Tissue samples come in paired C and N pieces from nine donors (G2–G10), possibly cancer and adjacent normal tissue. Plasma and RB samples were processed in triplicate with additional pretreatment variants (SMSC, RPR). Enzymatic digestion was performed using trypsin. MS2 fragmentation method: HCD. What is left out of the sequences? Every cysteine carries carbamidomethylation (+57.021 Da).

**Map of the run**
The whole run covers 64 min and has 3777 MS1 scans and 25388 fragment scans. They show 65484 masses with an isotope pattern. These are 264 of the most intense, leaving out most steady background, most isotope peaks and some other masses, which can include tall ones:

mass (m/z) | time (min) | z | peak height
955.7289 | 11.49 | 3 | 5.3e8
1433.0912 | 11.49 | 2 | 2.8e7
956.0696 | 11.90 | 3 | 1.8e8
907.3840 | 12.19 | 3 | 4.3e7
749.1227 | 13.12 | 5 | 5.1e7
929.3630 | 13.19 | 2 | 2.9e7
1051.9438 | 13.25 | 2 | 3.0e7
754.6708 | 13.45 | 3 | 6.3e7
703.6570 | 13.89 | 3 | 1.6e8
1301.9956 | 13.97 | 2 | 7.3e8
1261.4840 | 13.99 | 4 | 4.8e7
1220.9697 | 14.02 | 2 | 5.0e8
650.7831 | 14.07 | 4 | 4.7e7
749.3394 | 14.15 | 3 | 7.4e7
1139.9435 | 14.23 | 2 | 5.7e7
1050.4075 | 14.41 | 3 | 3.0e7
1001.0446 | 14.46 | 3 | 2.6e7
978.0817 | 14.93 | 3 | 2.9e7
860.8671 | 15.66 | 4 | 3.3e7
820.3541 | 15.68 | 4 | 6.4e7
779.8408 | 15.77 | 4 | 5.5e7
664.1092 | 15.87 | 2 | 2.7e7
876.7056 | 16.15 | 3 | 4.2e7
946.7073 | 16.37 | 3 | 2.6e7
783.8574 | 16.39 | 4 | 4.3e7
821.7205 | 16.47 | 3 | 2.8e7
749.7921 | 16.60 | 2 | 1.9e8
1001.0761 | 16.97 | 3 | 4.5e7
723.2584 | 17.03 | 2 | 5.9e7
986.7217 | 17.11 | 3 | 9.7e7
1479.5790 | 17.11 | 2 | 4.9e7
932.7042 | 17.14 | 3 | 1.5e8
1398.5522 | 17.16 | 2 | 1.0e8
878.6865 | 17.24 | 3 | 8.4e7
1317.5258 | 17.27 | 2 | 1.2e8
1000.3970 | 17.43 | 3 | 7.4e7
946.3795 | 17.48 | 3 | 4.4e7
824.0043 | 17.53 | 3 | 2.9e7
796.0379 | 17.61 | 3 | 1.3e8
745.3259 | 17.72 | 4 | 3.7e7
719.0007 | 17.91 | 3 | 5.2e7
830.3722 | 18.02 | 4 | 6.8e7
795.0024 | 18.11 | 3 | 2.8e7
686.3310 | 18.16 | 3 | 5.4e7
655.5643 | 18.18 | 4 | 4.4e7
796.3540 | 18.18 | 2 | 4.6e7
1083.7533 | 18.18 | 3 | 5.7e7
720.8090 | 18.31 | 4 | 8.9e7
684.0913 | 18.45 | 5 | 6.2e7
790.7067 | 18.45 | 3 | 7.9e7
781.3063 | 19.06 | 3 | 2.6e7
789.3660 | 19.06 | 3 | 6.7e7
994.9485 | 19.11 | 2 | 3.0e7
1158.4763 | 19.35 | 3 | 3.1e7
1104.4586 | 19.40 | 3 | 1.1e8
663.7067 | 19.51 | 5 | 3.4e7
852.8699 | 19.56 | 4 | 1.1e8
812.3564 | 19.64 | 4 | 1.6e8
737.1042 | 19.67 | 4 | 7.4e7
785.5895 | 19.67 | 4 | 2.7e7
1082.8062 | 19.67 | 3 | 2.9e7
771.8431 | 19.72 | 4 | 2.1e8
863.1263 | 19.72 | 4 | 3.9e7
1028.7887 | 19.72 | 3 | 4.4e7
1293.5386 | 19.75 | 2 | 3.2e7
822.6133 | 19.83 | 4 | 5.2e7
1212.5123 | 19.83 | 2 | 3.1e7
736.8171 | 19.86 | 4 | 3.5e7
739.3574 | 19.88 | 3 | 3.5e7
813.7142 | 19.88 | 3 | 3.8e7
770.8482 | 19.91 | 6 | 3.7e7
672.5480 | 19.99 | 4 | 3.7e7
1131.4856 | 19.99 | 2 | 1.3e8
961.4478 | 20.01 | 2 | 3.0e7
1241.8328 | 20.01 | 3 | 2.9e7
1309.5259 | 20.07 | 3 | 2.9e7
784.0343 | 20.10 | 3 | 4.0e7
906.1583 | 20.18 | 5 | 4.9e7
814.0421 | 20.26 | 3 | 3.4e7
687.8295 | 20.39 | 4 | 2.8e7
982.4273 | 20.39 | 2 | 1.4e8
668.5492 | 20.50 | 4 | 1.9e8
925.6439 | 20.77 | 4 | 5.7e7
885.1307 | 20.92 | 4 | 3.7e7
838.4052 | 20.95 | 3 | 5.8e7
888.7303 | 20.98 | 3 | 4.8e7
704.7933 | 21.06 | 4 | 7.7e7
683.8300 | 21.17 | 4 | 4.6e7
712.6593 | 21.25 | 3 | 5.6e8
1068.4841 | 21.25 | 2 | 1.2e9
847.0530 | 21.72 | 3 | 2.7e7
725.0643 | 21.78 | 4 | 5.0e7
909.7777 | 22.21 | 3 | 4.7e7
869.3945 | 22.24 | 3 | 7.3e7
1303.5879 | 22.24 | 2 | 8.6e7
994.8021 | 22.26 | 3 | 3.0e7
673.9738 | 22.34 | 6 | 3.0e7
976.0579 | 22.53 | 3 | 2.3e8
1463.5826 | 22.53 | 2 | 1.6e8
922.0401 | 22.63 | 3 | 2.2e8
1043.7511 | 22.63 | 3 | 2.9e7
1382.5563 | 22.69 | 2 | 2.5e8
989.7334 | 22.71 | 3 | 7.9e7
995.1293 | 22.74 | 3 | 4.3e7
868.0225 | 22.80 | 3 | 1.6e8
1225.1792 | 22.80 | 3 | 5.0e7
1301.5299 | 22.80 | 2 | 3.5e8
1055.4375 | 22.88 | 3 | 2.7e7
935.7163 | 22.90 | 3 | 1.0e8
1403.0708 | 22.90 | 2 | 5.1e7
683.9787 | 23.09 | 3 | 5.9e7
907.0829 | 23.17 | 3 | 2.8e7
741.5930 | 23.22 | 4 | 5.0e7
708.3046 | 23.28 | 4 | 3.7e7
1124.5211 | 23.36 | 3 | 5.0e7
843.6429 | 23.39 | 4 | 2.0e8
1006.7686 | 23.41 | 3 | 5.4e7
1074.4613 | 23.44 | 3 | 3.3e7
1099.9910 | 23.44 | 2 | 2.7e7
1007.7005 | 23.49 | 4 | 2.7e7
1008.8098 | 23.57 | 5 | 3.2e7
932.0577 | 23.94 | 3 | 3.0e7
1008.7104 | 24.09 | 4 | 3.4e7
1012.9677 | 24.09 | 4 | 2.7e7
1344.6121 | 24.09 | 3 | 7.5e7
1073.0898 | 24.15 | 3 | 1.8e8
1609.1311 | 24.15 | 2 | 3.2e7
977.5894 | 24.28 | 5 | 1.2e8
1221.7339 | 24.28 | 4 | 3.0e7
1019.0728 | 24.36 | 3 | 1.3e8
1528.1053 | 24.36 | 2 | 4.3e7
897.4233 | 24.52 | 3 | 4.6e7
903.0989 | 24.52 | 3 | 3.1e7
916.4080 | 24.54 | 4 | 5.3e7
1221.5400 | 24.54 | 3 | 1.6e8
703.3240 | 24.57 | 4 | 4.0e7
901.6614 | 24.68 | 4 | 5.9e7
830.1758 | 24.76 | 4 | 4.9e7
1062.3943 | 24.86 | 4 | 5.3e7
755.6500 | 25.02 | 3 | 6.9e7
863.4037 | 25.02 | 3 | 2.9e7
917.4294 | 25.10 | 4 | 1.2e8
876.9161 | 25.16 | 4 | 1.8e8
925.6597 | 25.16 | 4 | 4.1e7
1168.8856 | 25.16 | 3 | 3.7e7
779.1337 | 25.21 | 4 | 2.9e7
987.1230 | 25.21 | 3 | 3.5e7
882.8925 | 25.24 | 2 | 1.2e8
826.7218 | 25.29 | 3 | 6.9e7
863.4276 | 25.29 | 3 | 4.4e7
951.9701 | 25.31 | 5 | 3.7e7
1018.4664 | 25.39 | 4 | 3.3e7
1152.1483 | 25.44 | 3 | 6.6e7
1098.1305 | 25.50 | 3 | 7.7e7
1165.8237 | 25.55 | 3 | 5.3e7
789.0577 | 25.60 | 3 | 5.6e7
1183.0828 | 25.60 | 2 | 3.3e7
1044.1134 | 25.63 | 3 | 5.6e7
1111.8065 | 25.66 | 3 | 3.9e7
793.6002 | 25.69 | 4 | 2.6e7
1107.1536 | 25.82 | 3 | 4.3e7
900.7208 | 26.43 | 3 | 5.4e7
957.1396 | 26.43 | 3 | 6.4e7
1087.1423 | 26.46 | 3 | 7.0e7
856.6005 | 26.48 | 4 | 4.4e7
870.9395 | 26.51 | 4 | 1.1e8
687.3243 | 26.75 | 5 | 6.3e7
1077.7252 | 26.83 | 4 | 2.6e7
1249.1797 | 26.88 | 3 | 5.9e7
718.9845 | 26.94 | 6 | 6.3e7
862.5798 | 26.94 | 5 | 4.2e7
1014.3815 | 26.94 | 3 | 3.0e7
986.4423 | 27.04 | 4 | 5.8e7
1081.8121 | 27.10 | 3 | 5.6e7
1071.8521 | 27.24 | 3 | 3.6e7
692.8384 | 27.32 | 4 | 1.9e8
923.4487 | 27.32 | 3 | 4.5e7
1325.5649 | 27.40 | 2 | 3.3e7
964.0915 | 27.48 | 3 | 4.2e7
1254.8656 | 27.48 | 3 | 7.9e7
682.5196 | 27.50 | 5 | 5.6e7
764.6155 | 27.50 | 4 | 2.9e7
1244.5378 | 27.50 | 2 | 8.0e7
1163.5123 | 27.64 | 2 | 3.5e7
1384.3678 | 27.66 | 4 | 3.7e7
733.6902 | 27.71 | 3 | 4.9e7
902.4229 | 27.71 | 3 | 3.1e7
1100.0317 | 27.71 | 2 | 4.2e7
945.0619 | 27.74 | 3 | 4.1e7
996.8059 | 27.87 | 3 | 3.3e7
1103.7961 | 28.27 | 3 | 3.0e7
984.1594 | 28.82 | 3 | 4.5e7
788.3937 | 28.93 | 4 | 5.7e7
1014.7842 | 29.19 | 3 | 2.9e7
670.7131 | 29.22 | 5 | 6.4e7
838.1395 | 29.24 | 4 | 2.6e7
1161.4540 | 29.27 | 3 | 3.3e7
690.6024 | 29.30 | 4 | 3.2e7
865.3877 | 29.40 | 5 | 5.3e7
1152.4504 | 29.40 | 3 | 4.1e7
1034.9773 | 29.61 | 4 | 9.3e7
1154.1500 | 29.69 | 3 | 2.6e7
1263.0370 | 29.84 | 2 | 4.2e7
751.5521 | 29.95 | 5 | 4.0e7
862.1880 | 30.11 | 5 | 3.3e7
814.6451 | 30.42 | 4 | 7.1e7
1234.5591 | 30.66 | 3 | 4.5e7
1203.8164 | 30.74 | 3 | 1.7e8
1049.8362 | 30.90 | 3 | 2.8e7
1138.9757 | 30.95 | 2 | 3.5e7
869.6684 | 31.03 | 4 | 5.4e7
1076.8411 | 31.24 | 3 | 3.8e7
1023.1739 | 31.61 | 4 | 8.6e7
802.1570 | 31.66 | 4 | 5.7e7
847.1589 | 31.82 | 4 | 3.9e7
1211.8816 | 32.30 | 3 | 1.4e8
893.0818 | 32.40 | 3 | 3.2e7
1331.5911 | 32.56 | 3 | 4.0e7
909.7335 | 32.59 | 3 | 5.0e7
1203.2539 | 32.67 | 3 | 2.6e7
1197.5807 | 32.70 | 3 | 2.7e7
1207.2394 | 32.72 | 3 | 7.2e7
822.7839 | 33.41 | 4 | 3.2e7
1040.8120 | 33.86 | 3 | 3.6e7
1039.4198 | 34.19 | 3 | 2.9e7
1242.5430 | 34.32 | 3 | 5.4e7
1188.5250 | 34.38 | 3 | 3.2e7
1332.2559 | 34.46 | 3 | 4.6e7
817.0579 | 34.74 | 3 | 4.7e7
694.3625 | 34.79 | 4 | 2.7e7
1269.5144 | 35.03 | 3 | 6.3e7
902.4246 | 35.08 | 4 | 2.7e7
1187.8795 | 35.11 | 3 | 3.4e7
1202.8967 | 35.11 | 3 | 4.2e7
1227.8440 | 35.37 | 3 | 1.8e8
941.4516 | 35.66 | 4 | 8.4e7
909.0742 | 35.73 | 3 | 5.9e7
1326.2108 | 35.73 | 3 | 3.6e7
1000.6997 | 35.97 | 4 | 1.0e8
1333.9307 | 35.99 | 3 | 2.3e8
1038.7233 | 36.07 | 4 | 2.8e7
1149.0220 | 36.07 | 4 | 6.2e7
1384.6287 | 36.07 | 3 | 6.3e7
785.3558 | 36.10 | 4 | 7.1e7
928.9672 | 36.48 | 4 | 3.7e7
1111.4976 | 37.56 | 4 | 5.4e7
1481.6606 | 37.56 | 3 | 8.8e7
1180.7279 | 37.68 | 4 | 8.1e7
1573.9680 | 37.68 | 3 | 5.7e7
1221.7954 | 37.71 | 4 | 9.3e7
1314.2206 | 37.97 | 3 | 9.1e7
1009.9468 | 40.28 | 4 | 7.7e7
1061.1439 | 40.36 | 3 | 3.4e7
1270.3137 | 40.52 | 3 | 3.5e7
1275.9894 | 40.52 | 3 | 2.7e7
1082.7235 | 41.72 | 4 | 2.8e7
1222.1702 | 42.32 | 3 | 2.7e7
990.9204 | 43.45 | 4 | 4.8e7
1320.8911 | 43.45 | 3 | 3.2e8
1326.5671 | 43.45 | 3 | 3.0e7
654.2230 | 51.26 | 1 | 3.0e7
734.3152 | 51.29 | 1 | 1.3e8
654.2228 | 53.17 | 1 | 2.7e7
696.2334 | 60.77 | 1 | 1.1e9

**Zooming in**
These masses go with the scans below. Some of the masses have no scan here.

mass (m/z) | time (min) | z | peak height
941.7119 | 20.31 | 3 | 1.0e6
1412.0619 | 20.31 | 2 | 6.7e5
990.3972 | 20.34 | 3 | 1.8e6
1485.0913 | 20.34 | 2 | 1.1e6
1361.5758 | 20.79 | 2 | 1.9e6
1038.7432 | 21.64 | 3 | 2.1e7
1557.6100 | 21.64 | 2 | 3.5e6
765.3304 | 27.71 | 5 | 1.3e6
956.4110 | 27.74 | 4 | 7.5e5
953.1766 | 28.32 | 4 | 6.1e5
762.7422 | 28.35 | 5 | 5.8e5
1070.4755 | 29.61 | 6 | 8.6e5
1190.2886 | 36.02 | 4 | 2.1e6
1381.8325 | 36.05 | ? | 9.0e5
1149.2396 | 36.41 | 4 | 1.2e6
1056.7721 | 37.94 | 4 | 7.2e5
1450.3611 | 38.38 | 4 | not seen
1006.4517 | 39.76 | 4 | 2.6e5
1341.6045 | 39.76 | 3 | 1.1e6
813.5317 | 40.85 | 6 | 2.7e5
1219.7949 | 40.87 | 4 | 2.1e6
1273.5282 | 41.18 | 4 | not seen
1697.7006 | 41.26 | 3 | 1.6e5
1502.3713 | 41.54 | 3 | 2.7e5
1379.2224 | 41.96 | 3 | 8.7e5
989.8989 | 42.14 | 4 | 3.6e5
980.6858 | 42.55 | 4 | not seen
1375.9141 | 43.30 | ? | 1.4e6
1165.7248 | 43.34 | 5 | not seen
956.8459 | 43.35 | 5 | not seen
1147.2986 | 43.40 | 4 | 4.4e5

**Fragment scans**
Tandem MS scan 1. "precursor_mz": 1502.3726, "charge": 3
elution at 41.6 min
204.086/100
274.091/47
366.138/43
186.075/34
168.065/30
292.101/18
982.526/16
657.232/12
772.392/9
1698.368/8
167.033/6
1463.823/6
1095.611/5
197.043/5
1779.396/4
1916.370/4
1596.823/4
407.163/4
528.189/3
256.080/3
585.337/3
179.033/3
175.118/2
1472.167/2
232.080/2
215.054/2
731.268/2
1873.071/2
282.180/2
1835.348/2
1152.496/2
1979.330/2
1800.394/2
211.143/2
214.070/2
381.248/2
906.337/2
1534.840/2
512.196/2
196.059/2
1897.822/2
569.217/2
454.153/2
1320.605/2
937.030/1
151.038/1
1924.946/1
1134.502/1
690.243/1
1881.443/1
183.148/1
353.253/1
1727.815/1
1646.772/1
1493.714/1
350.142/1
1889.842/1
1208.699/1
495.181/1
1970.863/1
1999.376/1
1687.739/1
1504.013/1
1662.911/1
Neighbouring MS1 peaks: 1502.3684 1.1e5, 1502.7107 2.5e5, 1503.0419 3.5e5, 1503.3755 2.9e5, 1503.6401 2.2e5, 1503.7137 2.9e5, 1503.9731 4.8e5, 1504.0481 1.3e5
Ion assignments: no ion series assigned
ID: unidentified

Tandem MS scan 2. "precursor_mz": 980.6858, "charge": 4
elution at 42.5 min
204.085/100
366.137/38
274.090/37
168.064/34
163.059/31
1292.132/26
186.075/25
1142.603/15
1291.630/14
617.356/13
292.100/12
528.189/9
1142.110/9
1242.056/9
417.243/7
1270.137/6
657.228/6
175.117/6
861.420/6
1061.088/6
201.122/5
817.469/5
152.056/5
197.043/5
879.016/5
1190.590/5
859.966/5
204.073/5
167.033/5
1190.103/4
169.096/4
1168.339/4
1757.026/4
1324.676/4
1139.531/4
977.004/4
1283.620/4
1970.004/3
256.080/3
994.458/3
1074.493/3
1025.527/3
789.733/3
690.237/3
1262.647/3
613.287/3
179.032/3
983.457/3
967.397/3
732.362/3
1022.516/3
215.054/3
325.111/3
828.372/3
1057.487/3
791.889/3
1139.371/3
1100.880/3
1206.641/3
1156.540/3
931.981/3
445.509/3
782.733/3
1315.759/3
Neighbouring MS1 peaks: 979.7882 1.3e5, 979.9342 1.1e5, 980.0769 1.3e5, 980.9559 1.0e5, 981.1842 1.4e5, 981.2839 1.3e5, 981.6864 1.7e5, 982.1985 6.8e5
Ion assignments:
y1 175.117
y3 417.243
y5 617.356
y7 817.469
y10 1206.641
b6 613.287
a2 201.122
oxonium HexNAc-2H2O 168.064
oxonium HexNAc-H2O 186.075
oxonium HexNAc 204.085
oxonium HexHexNAc 366.137
oxonium Hex2HexNAc 528.189
Y1^3+ 861.420
Y0^2+ 1190.103
Y1^2+ 1291.630
Y1^2+ isotope 1292.132
ID: DLNGNVFQDAVFNQTVTVIER with an N-glycan of about 1541 Da, composition not settled - 0.90

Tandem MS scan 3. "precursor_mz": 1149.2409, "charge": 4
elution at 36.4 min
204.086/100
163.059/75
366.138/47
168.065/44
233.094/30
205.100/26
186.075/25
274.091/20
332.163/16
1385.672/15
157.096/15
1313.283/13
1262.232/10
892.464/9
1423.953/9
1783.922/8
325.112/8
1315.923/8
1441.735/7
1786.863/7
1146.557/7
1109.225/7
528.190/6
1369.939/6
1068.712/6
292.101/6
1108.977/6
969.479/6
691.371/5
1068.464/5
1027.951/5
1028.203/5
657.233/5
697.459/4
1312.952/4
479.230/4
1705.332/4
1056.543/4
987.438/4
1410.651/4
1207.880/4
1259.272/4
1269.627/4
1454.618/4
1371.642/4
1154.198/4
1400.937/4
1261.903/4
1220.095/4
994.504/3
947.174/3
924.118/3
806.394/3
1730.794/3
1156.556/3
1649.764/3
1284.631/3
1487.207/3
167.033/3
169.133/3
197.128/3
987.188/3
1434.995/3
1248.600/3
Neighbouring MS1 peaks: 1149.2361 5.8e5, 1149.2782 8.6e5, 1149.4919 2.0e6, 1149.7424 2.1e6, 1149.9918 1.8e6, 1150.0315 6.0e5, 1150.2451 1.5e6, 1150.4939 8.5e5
Ion assignments:
y6 691.371
y9 1056.543
b2 233.094
b3 332.163
b4 479.230
b7 806.394
a2 205.100
oxonium HexNAc-2H2O 168.065
oxonium HexNAc-H2O 186.075
oxonium HexNAc 204.086
oxonium HexHexNAc 366.138
oxonium Hex2HexNAc 528.190
Y1^3+ 924.118
Y1^2+ 1385.672
Y2^2+ 1487.207
internal PV-CO 169.133
internal PV 197.128
ID: TMVFPVMYLNESVHIDKETASR, glycosylated (about 2027 Da of glycan, composition uncertain) - 0.90

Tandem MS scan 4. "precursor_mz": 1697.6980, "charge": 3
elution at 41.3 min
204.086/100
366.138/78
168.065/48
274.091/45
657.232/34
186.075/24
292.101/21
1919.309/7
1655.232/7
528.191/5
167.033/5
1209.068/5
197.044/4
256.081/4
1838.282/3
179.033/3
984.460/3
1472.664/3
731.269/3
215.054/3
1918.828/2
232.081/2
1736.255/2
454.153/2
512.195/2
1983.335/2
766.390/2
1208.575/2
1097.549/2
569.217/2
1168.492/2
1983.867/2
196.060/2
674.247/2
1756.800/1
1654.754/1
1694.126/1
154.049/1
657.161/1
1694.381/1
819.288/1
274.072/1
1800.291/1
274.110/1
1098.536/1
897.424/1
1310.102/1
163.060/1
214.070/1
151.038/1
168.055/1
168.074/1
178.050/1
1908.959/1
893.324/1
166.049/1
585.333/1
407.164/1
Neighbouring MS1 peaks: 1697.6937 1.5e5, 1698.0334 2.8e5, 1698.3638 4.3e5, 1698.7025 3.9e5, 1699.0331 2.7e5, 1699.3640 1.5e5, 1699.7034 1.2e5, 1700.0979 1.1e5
Ion assignments: no ion series assigned
ID: not identified

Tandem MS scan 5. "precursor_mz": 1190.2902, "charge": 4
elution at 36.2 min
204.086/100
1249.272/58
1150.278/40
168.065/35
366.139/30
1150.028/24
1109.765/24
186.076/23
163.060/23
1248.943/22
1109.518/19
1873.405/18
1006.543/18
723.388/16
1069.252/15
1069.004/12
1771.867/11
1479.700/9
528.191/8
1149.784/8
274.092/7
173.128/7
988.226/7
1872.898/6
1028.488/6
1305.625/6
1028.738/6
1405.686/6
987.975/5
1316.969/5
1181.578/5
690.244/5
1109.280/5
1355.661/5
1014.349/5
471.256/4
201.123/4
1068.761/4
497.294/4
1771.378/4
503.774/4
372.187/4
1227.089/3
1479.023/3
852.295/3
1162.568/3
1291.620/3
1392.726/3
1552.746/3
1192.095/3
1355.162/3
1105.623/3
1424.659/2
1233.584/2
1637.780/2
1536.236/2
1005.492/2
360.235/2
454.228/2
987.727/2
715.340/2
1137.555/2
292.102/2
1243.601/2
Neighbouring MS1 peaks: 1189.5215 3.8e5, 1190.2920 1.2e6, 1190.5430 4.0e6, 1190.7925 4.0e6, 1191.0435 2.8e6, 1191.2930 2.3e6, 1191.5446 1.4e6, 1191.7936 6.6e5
Ion assignments:
y3 360.235
y4 497.294
y6 723.388
y9 1006.543
y9^2+ 503.774
y13 1392.726
y14 1552.746
y18^2+ 1005.492
y24^2+ 1305.625
y25^2+ 1355.162
y26^2+ 1405.686
y28^2+ 1536.236
b2 201.123
b4 372.187
b5 471.256
b5-NH3 454.228
b7-NH3 715.340
a2 173.128
oxonium HexNAc-2H2O 168.065
oxonium HexNAc-H2O 186.076
oxonium HexNAc 204.086
oxonium HexHexNAc 366.139
oxonium Hex2HexNAc 528.191
Y2^4+ 987.727
Y4^4+ 1068.761
Y1^3+ 1248.943
Y4^3+ 1424.659
Y0^2+ 1771.378
Y1^2+ 1872.898
Y2^4+ isotope 987.975
Y2^4+ 2nd isotope 988.226
Y4^4+ isotope 1069.004
Y4^4+ 2nd isotope 1069.252
Y1^3+ isotope 1249.272
y25^2+ isotope 1355.661
Y0^2+ isotope 1771.867
Y1^2+ isotope 1873.405
ID: SLGNVNFTVSAEALESQELCGTEVPSVPEHGRK with an N-glycan of about 1216 Da, composition not settled - 0.90

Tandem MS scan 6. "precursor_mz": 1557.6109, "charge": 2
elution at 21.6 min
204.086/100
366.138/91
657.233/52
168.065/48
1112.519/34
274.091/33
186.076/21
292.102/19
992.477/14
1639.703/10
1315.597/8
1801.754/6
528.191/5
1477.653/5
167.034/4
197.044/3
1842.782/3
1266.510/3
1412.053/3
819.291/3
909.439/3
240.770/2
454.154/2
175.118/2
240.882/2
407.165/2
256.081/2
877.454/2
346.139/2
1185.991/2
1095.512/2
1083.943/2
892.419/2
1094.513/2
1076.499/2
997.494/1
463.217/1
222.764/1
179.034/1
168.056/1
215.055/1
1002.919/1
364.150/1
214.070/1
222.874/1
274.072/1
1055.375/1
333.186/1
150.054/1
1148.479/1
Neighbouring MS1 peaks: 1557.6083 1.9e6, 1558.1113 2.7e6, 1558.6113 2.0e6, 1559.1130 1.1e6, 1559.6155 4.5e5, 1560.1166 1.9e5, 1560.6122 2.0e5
Ion assignments:
y1 175.118
y3 333.186
b3 364.150
b4 463.217
b3-H2O 346.139
oxonium HexNAc-2H2O 168.065
oxonium HexNAc-H2O 186.076
oxonium HexNAc 204.086
oxonium NeuAc-H2O 274.091
oxonium NeuAc 292.102
oxonium HexHexNAc 366.138
oxonium Hex2HexNAc 528.191
oxonium HexHexNAcNeuAc 657.233
Y0 909.439
Y1 1112.519
Y2 1315.597
Y3 1477.653
Y4 1639.703
Y5 1801.754
ID: DTFVN[Glycan:HexNAc4Hex5NeuAc2]ASR - 0.90

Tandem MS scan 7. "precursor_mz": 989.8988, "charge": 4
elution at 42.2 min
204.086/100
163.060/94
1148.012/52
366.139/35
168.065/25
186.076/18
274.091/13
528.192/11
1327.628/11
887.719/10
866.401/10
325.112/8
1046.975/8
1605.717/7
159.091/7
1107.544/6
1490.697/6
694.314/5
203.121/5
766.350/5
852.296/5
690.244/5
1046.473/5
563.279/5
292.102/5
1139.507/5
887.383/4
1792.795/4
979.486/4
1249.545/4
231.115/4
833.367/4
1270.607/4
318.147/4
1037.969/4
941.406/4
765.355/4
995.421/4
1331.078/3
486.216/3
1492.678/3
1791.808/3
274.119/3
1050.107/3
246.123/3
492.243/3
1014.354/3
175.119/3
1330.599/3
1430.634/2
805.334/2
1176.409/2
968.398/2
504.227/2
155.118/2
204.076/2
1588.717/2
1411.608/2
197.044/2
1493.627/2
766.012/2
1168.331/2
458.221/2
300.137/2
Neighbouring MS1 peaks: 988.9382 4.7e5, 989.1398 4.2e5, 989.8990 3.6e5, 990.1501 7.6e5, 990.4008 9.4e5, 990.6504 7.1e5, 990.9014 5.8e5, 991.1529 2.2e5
Ion assignments:
y1 175.119
y4^2+ 246.123
y13 1588.717
b2 231.115
b3 318.147
b4 504.227
b6 805.334
b7 968.398
b3-H2O 300.137
b4-H2O 486.216
b11-H2O 1411.608
a2 203.121
oxonium HexNAc-2H2O 168.065
oxonium HexNAc-H2O 186.076
oxonium HexNAc 204.086
oxonium HexHexNAc 366.139
oxonium Hex2HexNAc 528.192
Y2^3+ 833.367
Y3^3+ 887.383
Y4^3+ 941.406
Y5^3+ 995.421
Y0^2+ 1046.473
Y1^2+ 1148.012
Y2^2+ 1249.545
internal SW 274.119
immonium W 159.091
Y3^3+ isotope 887.719
Y0^2+ isotope 1046.975
ID: VMSWWDYGYQITAMANR plus an N-glycan near 1865 Da; its composition is open - 0.90

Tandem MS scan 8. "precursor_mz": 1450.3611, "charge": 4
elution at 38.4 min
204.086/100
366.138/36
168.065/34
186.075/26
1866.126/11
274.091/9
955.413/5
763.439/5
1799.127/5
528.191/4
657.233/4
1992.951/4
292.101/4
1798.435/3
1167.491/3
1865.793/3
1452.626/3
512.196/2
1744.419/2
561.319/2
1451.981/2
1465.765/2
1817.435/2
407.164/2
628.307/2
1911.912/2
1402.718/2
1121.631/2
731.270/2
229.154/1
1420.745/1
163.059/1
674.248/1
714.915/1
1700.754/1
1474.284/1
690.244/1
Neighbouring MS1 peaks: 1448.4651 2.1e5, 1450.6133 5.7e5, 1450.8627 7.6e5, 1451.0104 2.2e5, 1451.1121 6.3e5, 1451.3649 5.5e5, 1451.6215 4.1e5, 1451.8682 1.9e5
Ion assignments: no ion series assigned
ID: unassigned

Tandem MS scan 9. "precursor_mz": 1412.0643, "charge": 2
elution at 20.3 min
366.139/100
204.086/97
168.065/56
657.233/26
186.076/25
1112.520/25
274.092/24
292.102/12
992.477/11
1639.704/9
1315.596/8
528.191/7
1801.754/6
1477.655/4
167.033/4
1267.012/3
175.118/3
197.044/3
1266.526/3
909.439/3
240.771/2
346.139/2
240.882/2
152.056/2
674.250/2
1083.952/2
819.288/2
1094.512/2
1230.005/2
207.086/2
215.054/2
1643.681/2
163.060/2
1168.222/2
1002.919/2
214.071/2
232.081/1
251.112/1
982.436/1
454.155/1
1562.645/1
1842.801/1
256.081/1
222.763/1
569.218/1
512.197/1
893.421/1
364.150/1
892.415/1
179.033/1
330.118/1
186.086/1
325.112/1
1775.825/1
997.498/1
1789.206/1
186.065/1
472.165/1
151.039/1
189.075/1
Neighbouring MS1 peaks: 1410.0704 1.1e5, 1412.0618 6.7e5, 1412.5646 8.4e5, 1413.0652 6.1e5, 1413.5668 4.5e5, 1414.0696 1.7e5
Ion assignments:
y1 175.118
b3 364.150
b3-H2O 346.139
oxonium HexNAc-2H2O 168.065
oxonium HexNAc-H2O 186.076
oxonium HexNAc 204.086
oxonium NeuAc-H2O 274.092
oxonium NeuAc 292.102
oxonium HexHexNAc 366.139
oxonium Hex2HexNAc 528.191
oxonium HexHexNAcNeuAc 657.233
Y0 909.439
Y1 1112.520
Y2 1315.596
Y3 1477.655
Y4 1639.704
Y5 1801.754
internal NA 186.086
ID: DTFVNASR carrying about 1914 Da of N-glycan of unsettled composition - 0.90

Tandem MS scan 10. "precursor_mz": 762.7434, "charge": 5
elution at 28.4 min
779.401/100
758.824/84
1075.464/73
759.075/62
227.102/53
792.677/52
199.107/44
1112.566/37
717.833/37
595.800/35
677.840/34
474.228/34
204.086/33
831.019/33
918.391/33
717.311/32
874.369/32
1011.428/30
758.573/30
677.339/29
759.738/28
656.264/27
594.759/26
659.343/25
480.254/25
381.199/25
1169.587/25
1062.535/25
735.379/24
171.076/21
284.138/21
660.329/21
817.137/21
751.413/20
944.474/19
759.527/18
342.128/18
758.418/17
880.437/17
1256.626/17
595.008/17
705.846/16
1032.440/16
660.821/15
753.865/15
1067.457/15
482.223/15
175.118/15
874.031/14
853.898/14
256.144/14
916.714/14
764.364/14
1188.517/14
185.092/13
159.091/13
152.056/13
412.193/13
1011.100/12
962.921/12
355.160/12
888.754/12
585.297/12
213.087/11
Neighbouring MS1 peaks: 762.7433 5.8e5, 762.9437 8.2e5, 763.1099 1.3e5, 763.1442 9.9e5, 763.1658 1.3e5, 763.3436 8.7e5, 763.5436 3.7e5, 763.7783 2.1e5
Ion assignments:
y4 482.223
y8 918.391
y9 1032.440
y18^2+ 1075.464
y18^3+ 717.311
y20^2+ 1188.517
y20^3+ 792.677
y21^3+ 831.019
y22^3+ 874.031
y23^3+ 916.714
y25^3+ 1011.100
b4 480.254
b7 779.401
b9 1062.535
b10^2+ 595.800
b12^2+ 717.833
b7-H2O^2+ 381.199
internal EDP 342.128
internal PWQ 412.193
internal PWQED 656.264
immonium W 159.091
y22^3+ isotope 874.369
y25^3+ isotope 1011.428
ID: RPPEPTTPWQEDPEPEDENLYEKNPDSHGYDK - 0.90

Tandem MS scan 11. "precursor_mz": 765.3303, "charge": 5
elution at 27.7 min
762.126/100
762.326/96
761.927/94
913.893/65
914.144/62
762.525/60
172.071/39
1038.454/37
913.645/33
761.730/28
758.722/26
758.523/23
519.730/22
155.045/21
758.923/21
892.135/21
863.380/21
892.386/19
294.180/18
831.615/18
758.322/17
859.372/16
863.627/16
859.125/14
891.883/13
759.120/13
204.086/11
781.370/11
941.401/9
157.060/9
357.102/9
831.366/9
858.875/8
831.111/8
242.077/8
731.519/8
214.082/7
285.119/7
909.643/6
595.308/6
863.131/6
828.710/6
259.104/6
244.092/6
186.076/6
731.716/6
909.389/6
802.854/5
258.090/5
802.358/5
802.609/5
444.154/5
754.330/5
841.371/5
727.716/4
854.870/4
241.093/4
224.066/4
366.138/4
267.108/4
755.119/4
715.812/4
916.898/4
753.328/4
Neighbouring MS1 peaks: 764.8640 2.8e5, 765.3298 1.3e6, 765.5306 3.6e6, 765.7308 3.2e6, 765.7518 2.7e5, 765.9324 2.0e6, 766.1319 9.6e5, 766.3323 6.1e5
Ion assignments:
y2 294.180
y5 595.308
y7 781.370
y8 941.401
y9 1038.454
y9^2+ 519.730
b2 172.071
b3 259.104
y13-NH3^2+ 762.326
b2-NH3 155.045
b3-H2O 241.093
b3-NH3 242.077
b4-NH3 357.102
precursor-H2O^5+ 761.730
precursor-NH3^5+ 761.927
internal PCGE 444.154
precursor-NH3^5+ isotope 762.126
ID: GNSDQDSFLHENSLHQEESQKENMPCGETAEFK - 0.90

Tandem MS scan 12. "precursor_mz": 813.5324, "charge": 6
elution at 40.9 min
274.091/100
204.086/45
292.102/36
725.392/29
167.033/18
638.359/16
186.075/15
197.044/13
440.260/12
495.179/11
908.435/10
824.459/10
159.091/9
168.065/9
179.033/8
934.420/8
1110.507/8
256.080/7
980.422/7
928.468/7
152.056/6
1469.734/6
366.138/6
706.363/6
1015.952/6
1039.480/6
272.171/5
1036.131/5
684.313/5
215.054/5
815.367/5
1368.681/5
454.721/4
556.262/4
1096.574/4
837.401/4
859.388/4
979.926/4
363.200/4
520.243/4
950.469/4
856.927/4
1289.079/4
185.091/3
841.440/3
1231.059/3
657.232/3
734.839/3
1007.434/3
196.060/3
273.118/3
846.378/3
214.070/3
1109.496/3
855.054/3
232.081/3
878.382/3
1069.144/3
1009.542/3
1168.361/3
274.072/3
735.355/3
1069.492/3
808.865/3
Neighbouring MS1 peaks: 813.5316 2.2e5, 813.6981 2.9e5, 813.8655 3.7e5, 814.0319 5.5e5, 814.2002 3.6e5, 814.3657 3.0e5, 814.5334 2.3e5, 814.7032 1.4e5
Ion assignments: no ion series assigned
ID: none found

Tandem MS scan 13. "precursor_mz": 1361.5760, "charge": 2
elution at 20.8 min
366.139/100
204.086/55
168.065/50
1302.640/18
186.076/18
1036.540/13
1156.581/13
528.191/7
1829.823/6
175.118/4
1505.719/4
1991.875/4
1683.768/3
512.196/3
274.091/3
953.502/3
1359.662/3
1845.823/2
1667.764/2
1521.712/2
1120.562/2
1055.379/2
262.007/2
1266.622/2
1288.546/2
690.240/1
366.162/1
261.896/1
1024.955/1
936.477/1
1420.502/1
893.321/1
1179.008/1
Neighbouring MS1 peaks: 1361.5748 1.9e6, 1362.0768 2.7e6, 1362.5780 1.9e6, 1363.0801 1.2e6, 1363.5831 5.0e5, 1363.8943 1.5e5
Ion assignments: no ion series assigned
ID: no reliable match

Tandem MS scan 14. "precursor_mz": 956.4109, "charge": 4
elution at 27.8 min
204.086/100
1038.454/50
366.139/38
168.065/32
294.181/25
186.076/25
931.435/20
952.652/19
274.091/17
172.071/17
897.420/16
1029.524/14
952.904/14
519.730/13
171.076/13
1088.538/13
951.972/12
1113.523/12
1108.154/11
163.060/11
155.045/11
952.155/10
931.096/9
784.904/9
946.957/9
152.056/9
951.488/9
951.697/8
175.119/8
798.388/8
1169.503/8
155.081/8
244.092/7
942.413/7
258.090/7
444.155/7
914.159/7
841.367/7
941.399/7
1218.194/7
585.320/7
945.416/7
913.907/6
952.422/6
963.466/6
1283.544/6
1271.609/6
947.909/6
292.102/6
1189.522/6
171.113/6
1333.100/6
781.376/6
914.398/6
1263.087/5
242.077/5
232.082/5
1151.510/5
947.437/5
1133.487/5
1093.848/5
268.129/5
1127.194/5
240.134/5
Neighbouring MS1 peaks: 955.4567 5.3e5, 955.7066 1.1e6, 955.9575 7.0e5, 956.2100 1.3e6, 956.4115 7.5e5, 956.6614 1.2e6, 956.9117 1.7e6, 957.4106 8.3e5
The same neutral mass as scan 11, in a different charge state and at about the same time. Shared peaks include that scan's b2, y2, y7, y8, y9 and y9^2+.
Ion assignments:
y2 294.181
y7 781.376
y8 941.399
y9 1038.454
y9^2+ 519.730
y10 1169.503
y11 1283.544
b2 172.071
b15^2+ 841.367
b2-NH3 155.045
b3-NH3 242.077
b20-NH3^2+ 1133.487
precursor-NH3^4+ 952.155
internal PCGE 444.155
ID: GNSDQDSFLHENSLHQEESQKENMPCGETAEFK - 0.90

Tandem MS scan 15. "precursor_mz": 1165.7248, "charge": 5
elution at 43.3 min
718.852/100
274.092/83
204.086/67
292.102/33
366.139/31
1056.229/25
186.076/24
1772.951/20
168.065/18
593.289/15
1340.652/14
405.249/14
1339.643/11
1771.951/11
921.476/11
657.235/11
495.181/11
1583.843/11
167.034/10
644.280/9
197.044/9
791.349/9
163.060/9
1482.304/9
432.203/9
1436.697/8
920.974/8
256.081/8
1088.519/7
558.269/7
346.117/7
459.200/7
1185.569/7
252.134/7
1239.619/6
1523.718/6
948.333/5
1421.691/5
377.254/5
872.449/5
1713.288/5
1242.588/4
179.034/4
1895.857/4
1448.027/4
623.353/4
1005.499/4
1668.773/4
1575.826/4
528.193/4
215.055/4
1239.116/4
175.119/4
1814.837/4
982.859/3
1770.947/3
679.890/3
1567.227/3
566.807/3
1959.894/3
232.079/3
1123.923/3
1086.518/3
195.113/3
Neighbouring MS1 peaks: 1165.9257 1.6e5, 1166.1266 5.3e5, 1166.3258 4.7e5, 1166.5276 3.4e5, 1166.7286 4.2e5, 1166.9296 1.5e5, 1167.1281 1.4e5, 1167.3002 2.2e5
Ion assignments: no ion series assigned
ID: unassigned

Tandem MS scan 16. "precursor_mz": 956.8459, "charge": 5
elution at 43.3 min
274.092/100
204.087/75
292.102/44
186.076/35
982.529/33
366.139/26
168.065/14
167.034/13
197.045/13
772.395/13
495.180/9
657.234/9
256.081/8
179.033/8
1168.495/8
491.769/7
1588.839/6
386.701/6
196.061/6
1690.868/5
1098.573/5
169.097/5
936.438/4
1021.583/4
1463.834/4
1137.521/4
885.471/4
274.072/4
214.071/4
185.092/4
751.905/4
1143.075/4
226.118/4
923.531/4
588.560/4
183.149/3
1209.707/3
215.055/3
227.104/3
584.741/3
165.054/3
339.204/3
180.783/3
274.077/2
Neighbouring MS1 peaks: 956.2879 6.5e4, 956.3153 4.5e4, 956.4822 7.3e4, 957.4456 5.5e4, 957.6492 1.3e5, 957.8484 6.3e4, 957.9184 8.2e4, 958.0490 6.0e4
Ion assignments: no ion series assigned
ID: none found

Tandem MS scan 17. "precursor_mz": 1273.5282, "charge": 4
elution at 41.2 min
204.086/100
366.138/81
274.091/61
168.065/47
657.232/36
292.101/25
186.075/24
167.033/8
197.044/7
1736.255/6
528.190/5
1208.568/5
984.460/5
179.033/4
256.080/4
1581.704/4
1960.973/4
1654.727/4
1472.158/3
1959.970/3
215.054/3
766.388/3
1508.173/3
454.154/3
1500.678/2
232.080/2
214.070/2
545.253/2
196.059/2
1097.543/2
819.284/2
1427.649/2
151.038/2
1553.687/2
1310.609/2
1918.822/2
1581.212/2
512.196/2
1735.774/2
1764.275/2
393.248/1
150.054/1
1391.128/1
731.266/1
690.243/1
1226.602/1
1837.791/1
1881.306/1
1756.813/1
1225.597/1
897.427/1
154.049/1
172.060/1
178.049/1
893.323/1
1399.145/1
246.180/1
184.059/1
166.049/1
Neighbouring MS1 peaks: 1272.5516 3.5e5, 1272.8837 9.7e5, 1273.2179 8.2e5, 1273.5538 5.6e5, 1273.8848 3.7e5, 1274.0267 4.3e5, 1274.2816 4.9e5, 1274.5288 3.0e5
Ion assignments:
y2 246.180
y3 393.248
y7 766.388
y8 897.427
y9 984.460
y10 1097.543
y11 1225.597
y16 1756.813
y11-NH3 1208.568
oxonium HexNAc-2H2O 168.065
oxonium HexNAc-H2O 186.075
oxonium HexNAc 204.086
oxonium NeuAc-H2O 274.091
oxonium NeuAc 292.101
oxonium HexHexNAc 366.138
oxonium HexHexNAcFuc 512.196
oxonium Hex2HexNAc 528.190
oxonium HexHexNAcNeuAc 657.232
Y3^2+ 1391.128
Y4^2+ 1472.158
y11 isotope 1226.602
ID: TLN[Glycan:HexNAc5Hex7Fuc1NeuAc2]QSSDELQLSMGNAMFVK - 0.90

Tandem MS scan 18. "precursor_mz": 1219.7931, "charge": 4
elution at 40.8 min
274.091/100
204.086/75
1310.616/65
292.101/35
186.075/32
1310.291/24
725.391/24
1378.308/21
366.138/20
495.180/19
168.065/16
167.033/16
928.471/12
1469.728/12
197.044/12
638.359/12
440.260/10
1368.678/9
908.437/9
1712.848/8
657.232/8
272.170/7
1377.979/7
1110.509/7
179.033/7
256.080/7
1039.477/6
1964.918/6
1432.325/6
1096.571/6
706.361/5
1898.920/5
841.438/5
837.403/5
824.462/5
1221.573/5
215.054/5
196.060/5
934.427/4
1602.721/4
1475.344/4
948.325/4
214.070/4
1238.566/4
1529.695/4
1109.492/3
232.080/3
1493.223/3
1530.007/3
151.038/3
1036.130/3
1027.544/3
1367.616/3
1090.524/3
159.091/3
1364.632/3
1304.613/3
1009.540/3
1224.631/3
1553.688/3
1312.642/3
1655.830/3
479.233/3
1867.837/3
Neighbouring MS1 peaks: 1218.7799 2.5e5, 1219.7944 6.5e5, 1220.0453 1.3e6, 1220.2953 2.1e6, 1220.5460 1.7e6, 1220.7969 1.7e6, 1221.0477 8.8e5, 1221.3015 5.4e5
Ion assignments:
y2 272.170
y4 440.260
y6 638.359
y7 725.391
y8 824.462
y10 1009.540
y11 1096.571
y12 1224.631
y14 1368.678
y15 1469.728
y17 1655.830
y18 1712.848
y19 1898.920
b5 479.233
b7 706.361
b8 837.403
b9 908.437
b10 1039.477
b11 1110.509
b12 1238.566
b13 1367.616
b18 1867.837
b18^2+ 934.427
b31^2+ 1602.721
oxonium HexNAc-2H2O 168.065
oxonium HexNAc-H2O 186.075
oxonium HexNAc 204.086
oxonium NeuAc-H2O 274.091
oxonium NeuAc 292.101
oxonium HexHexNAc 366.138
oxonium HexHexNAcNeuAc 657.232
Y1^3+ 1377.979
Y0^2+ 1964.918
immonium W 159.091
Y1^3+ isotope 1378.308
ID: GVAHNNLMAMAQETGDNLYWGSVTGSQSNAVSPTPAPR, carrying O-linked sugar of composition HexNAc1Hex1NeuAc2 (+947.323 Da) at an undetermined site - 0.90

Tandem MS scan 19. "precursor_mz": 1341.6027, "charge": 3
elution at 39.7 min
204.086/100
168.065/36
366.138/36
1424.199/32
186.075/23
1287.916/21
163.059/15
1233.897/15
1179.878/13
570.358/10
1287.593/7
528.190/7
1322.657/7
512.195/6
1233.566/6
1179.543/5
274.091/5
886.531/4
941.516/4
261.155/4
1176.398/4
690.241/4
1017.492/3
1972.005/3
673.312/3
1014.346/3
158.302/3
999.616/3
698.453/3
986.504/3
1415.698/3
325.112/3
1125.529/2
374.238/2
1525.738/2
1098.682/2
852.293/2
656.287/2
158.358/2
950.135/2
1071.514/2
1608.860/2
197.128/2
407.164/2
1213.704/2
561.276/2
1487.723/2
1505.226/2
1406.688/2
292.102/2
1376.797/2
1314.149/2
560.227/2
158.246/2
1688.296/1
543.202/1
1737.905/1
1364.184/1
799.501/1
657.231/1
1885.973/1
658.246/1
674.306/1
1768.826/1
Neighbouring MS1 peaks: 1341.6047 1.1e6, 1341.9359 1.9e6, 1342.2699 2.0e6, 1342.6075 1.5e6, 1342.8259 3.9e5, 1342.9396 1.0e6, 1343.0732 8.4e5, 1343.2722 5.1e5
Ion assignments:
y2 261.155
y3 374.238
y5 570.358
y6 698.453
y7 799.501
y8 886.531
y9 999.616
y10 1098.682
y11 1213.704
y14 1608.860
y15 1737.905
y17 1972.005
y17^2+ 986.504
b5 560.227
b6 673.312
b5-NH3 543.202
b6-NH3 656.287
oxonium HexNAc-2H2O 168.065
oxonium HexNAc-H2O 186.075
oxonium HexNAc 204.086
oxonium HexHexNAc 366.138
oxonium Hex2HexNAc 528.190
Y2^3+ 1017.492
Y3^3+ 1071.514
Y4^3+ 1125.529
Y5^3+ 1179.543
Y0^2+ 1322.657
Y1^2+ 1424.199
Y2^2+ 1525.738
Y5^2+ 1768.826
internal PV 197.128
Y5^3+ isotope 1179.878
ID: TSQENISFETMYDVLSTKPVLNK carrying about 1378 Da of N-glycan of unsettled composition - 0.90

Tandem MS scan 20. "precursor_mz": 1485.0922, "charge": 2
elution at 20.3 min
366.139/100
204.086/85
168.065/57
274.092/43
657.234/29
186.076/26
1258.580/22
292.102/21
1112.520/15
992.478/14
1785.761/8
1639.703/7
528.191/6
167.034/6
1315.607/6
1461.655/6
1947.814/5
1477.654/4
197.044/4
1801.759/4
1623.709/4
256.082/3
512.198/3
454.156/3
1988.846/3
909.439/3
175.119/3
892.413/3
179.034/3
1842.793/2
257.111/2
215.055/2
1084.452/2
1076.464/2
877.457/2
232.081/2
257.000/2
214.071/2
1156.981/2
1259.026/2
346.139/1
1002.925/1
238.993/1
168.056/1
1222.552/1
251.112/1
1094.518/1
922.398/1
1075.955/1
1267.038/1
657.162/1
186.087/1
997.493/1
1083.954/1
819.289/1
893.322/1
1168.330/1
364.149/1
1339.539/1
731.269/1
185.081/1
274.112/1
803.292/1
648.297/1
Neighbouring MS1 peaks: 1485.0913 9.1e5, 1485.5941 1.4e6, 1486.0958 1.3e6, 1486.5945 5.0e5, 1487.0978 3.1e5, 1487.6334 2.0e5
Ion assignments:
y1 175.119
b3 364.149
b6 648.297
b3-H2O 346.139
oxonium HexNAc-2H2O 168.065
oxonium HexNAc-H2O 186.076
oxonium HexNAc 204.086
oxonium NeuAc-H2O 274.092
oxonium NeuAc 292.102
oxonium HexHexNAc 366.139
oxonium HexHexNAcFuc 512.198
oxonium Hex2HexNAc 528.191
oxonium HexHexNAcNeuAc 657.234
Y0 909.439
Y1 1112.520
Y1+Fuc 1258.580
Y2 1315.607
Y2+Fuc 1461.655
Y3 1477.654
Y4 1639.703
Y5 1801.759
internal NA 186.087
ID: DTFVN[Glycan:HexNAc4Hex5Fuc1NeuAc1]ASR - 0.90

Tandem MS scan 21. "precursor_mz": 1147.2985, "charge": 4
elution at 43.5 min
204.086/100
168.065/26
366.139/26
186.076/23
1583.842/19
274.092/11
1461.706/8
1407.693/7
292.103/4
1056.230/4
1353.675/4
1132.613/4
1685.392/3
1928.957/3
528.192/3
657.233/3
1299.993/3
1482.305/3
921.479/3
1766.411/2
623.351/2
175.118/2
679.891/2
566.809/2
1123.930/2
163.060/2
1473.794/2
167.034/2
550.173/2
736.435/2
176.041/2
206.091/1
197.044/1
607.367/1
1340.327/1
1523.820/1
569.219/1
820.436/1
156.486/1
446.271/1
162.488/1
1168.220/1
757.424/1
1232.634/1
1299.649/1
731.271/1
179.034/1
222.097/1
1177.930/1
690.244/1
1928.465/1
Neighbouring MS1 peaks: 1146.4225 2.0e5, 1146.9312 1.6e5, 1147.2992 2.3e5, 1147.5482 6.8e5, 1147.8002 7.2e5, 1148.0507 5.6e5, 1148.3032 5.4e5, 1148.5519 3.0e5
Ion assignments:
y1 175.118
y4 446.271
y7 820.436
y8 921.479
b5 607.367
b10 1132.613
b10^2+ 566.809
b11^2+ 623.351
b12^2+ 679.891
b13^2+ 736.435
oxonium HexNAc-2H2O 168.065
oxonium HexNAc-H2O 186.076
oxonium HexNAc 204.086
oxonium HexHexNAc 366.139
oxonium Hex2HexNAc 528.192
Y1^3+ 1056.230
Y2^3+ 1123.930
Y3^3+ 1177.930
Y0^2+ 1482.305
Y1^2+ 1583.842
Y2^2+ 1685.392
Y3^2+ 1766.411
Y5^2+ 1928.465
Y5^2+ isotope 1928.957
ID: LSLHRPALEDLLLGSEANLTCTLTGLR plus an N-glycan near 1623 Da; its composition is open - 0.90

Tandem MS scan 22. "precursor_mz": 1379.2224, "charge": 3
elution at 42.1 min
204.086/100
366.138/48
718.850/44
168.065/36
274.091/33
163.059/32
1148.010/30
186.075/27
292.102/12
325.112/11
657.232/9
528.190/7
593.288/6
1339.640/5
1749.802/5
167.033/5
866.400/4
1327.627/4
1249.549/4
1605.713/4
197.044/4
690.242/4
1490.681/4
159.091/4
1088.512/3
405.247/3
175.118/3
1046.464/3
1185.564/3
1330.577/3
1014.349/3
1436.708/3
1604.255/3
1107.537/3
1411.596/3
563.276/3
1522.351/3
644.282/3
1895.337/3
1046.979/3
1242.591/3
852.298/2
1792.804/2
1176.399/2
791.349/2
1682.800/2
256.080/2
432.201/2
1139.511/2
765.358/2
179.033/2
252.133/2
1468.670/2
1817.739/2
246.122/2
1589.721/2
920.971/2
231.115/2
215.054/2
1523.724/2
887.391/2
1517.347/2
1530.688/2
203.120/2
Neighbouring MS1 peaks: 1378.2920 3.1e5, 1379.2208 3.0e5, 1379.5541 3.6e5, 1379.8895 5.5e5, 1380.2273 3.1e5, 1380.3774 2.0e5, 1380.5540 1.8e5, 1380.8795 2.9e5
Ion assignments:
y1 175.118
y4^2+ 246.122
b2 231.115
b12 1530.688
y10-NH3 1107.537
b11-H2O 1411.596
a2 203.120
oxonium HexNAc-2H2O 168.065
oxonium HexNAc-H2O 186.075
oxonium HexNAc 204.086
oxonium NeuAc-H2O 274.091
oxonium NeuAc 292.102
oxonium HexHexNAc 366.138
oxonium Hex2HexNAc 528.190
oxonium HexHexNAcNeuAc 657.232
Y3^3+ 887.391
Y0^2+ 1046.464
Y1^2+ 1148.010
Y2^2+ 1249.549
Y3^2+ 1330.577
immonium W 159.091
ID: VMSWWDYGYQITAMANR with an N-glycan of about 2044 Da, composition not settled - 0.90

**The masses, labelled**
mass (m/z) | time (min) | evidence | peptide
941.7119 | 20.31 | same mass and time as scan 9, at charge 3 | DTFVNASR carrying about 1914 Da of N-glycan of unsettled composition
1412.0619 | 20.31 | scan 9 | DTFVNASR plus an N-glycan near 1914 Da; its composition is open
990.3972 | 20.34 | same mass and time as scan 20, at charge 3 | DTFVN[Glycan:HexNAc4Hex5Fuc1NeuAc1]ASR
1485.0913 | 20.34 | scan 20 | DTFVN[Glycan:HexNAc4Hex5Fuc1NeuAc1]ASR
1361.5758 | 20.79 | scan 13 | no label
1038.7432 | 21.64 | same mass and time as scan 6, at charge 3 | DTFVN[Glycan:HexNAc4Hex5NeuAc2]ASR
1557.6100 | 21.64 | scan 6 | DTFVN[Glycan:HexNAc4Hex5NeuAc2]ASR
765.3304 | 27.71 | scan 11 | GNSDQDSFLHENSLHQEESQKENMPCGETAEFK
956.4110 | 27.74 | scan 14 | GNSDQDSFLHENSLHQEESQKENMPCGETAEFK
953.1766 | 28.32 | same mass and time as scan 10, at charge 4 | RPPEPTTPWQEDPEPEDENLYEKNPDSHGYDK
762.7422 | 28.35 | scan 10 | RPPEPTTPWQEDPEPEDENLYEKNPDSHGYDK
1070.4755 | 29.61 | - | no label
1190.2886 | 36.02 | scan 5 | SLGNVNFTVSAEALESQELCGTEVPSVPEHGRK plus an N-glycan near 1216 Da; its composition is open
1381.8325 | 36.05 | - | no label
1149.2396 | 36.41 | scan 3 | TMVFPVMYLNESVHIDKETASR plus an N-glycan near 2027 Da; its composition is open
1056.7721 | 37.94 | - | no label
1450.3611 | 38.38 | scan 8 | no label
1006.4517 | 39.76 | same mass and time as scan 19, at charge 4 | TSQENISFETMYDVLSTKPVLNK plus an N-glycan near 1378 Da; its composition is open
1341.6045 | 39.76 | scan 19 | TSQENISFETMYDVLSTKPVLNK, glycosylated (about 1378 Da of glycan, composition uncertain)
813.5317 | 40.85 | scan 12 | no label
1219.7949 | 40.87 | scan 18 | GVAHNNLMAMAQETGDNLYWGSVTGSQSNAVSPTPAPR and O-linked sugar of composition HexNAc1Hex1NeuAc2 (+947.323 Da), position not fixed by the fragments
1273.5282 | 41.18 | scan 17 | TLN[Glycan:HexNAc5Hex7Fuc1NeuAc2]QSSDELQLSMGNAMFVK
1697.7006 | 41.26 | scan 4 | no label
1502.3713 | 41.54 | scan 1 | no label
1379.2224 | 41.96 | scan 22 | VMSWWDYGYQITAMANR carrying about 2044 Da of N-glycan of unsettled composition
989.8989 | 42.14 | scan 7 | VMSWWDYGYQITAMANR carrying about 1865 Da of N-glycan of unsettled composition
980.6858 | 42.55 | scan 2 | DLNGNVFQDAVFNQTVTVIER, glycosylated (about 1541 Da of glycan, composition uncertain)
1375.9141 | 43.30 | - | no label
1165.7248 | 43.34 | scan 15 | no label
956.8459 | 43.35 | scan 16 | no label
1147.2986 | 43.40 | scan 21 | LSLHRPALEDLLLGSEANLTCTLTGLR carrying about 1623 Da of N-glycan of unsettled composition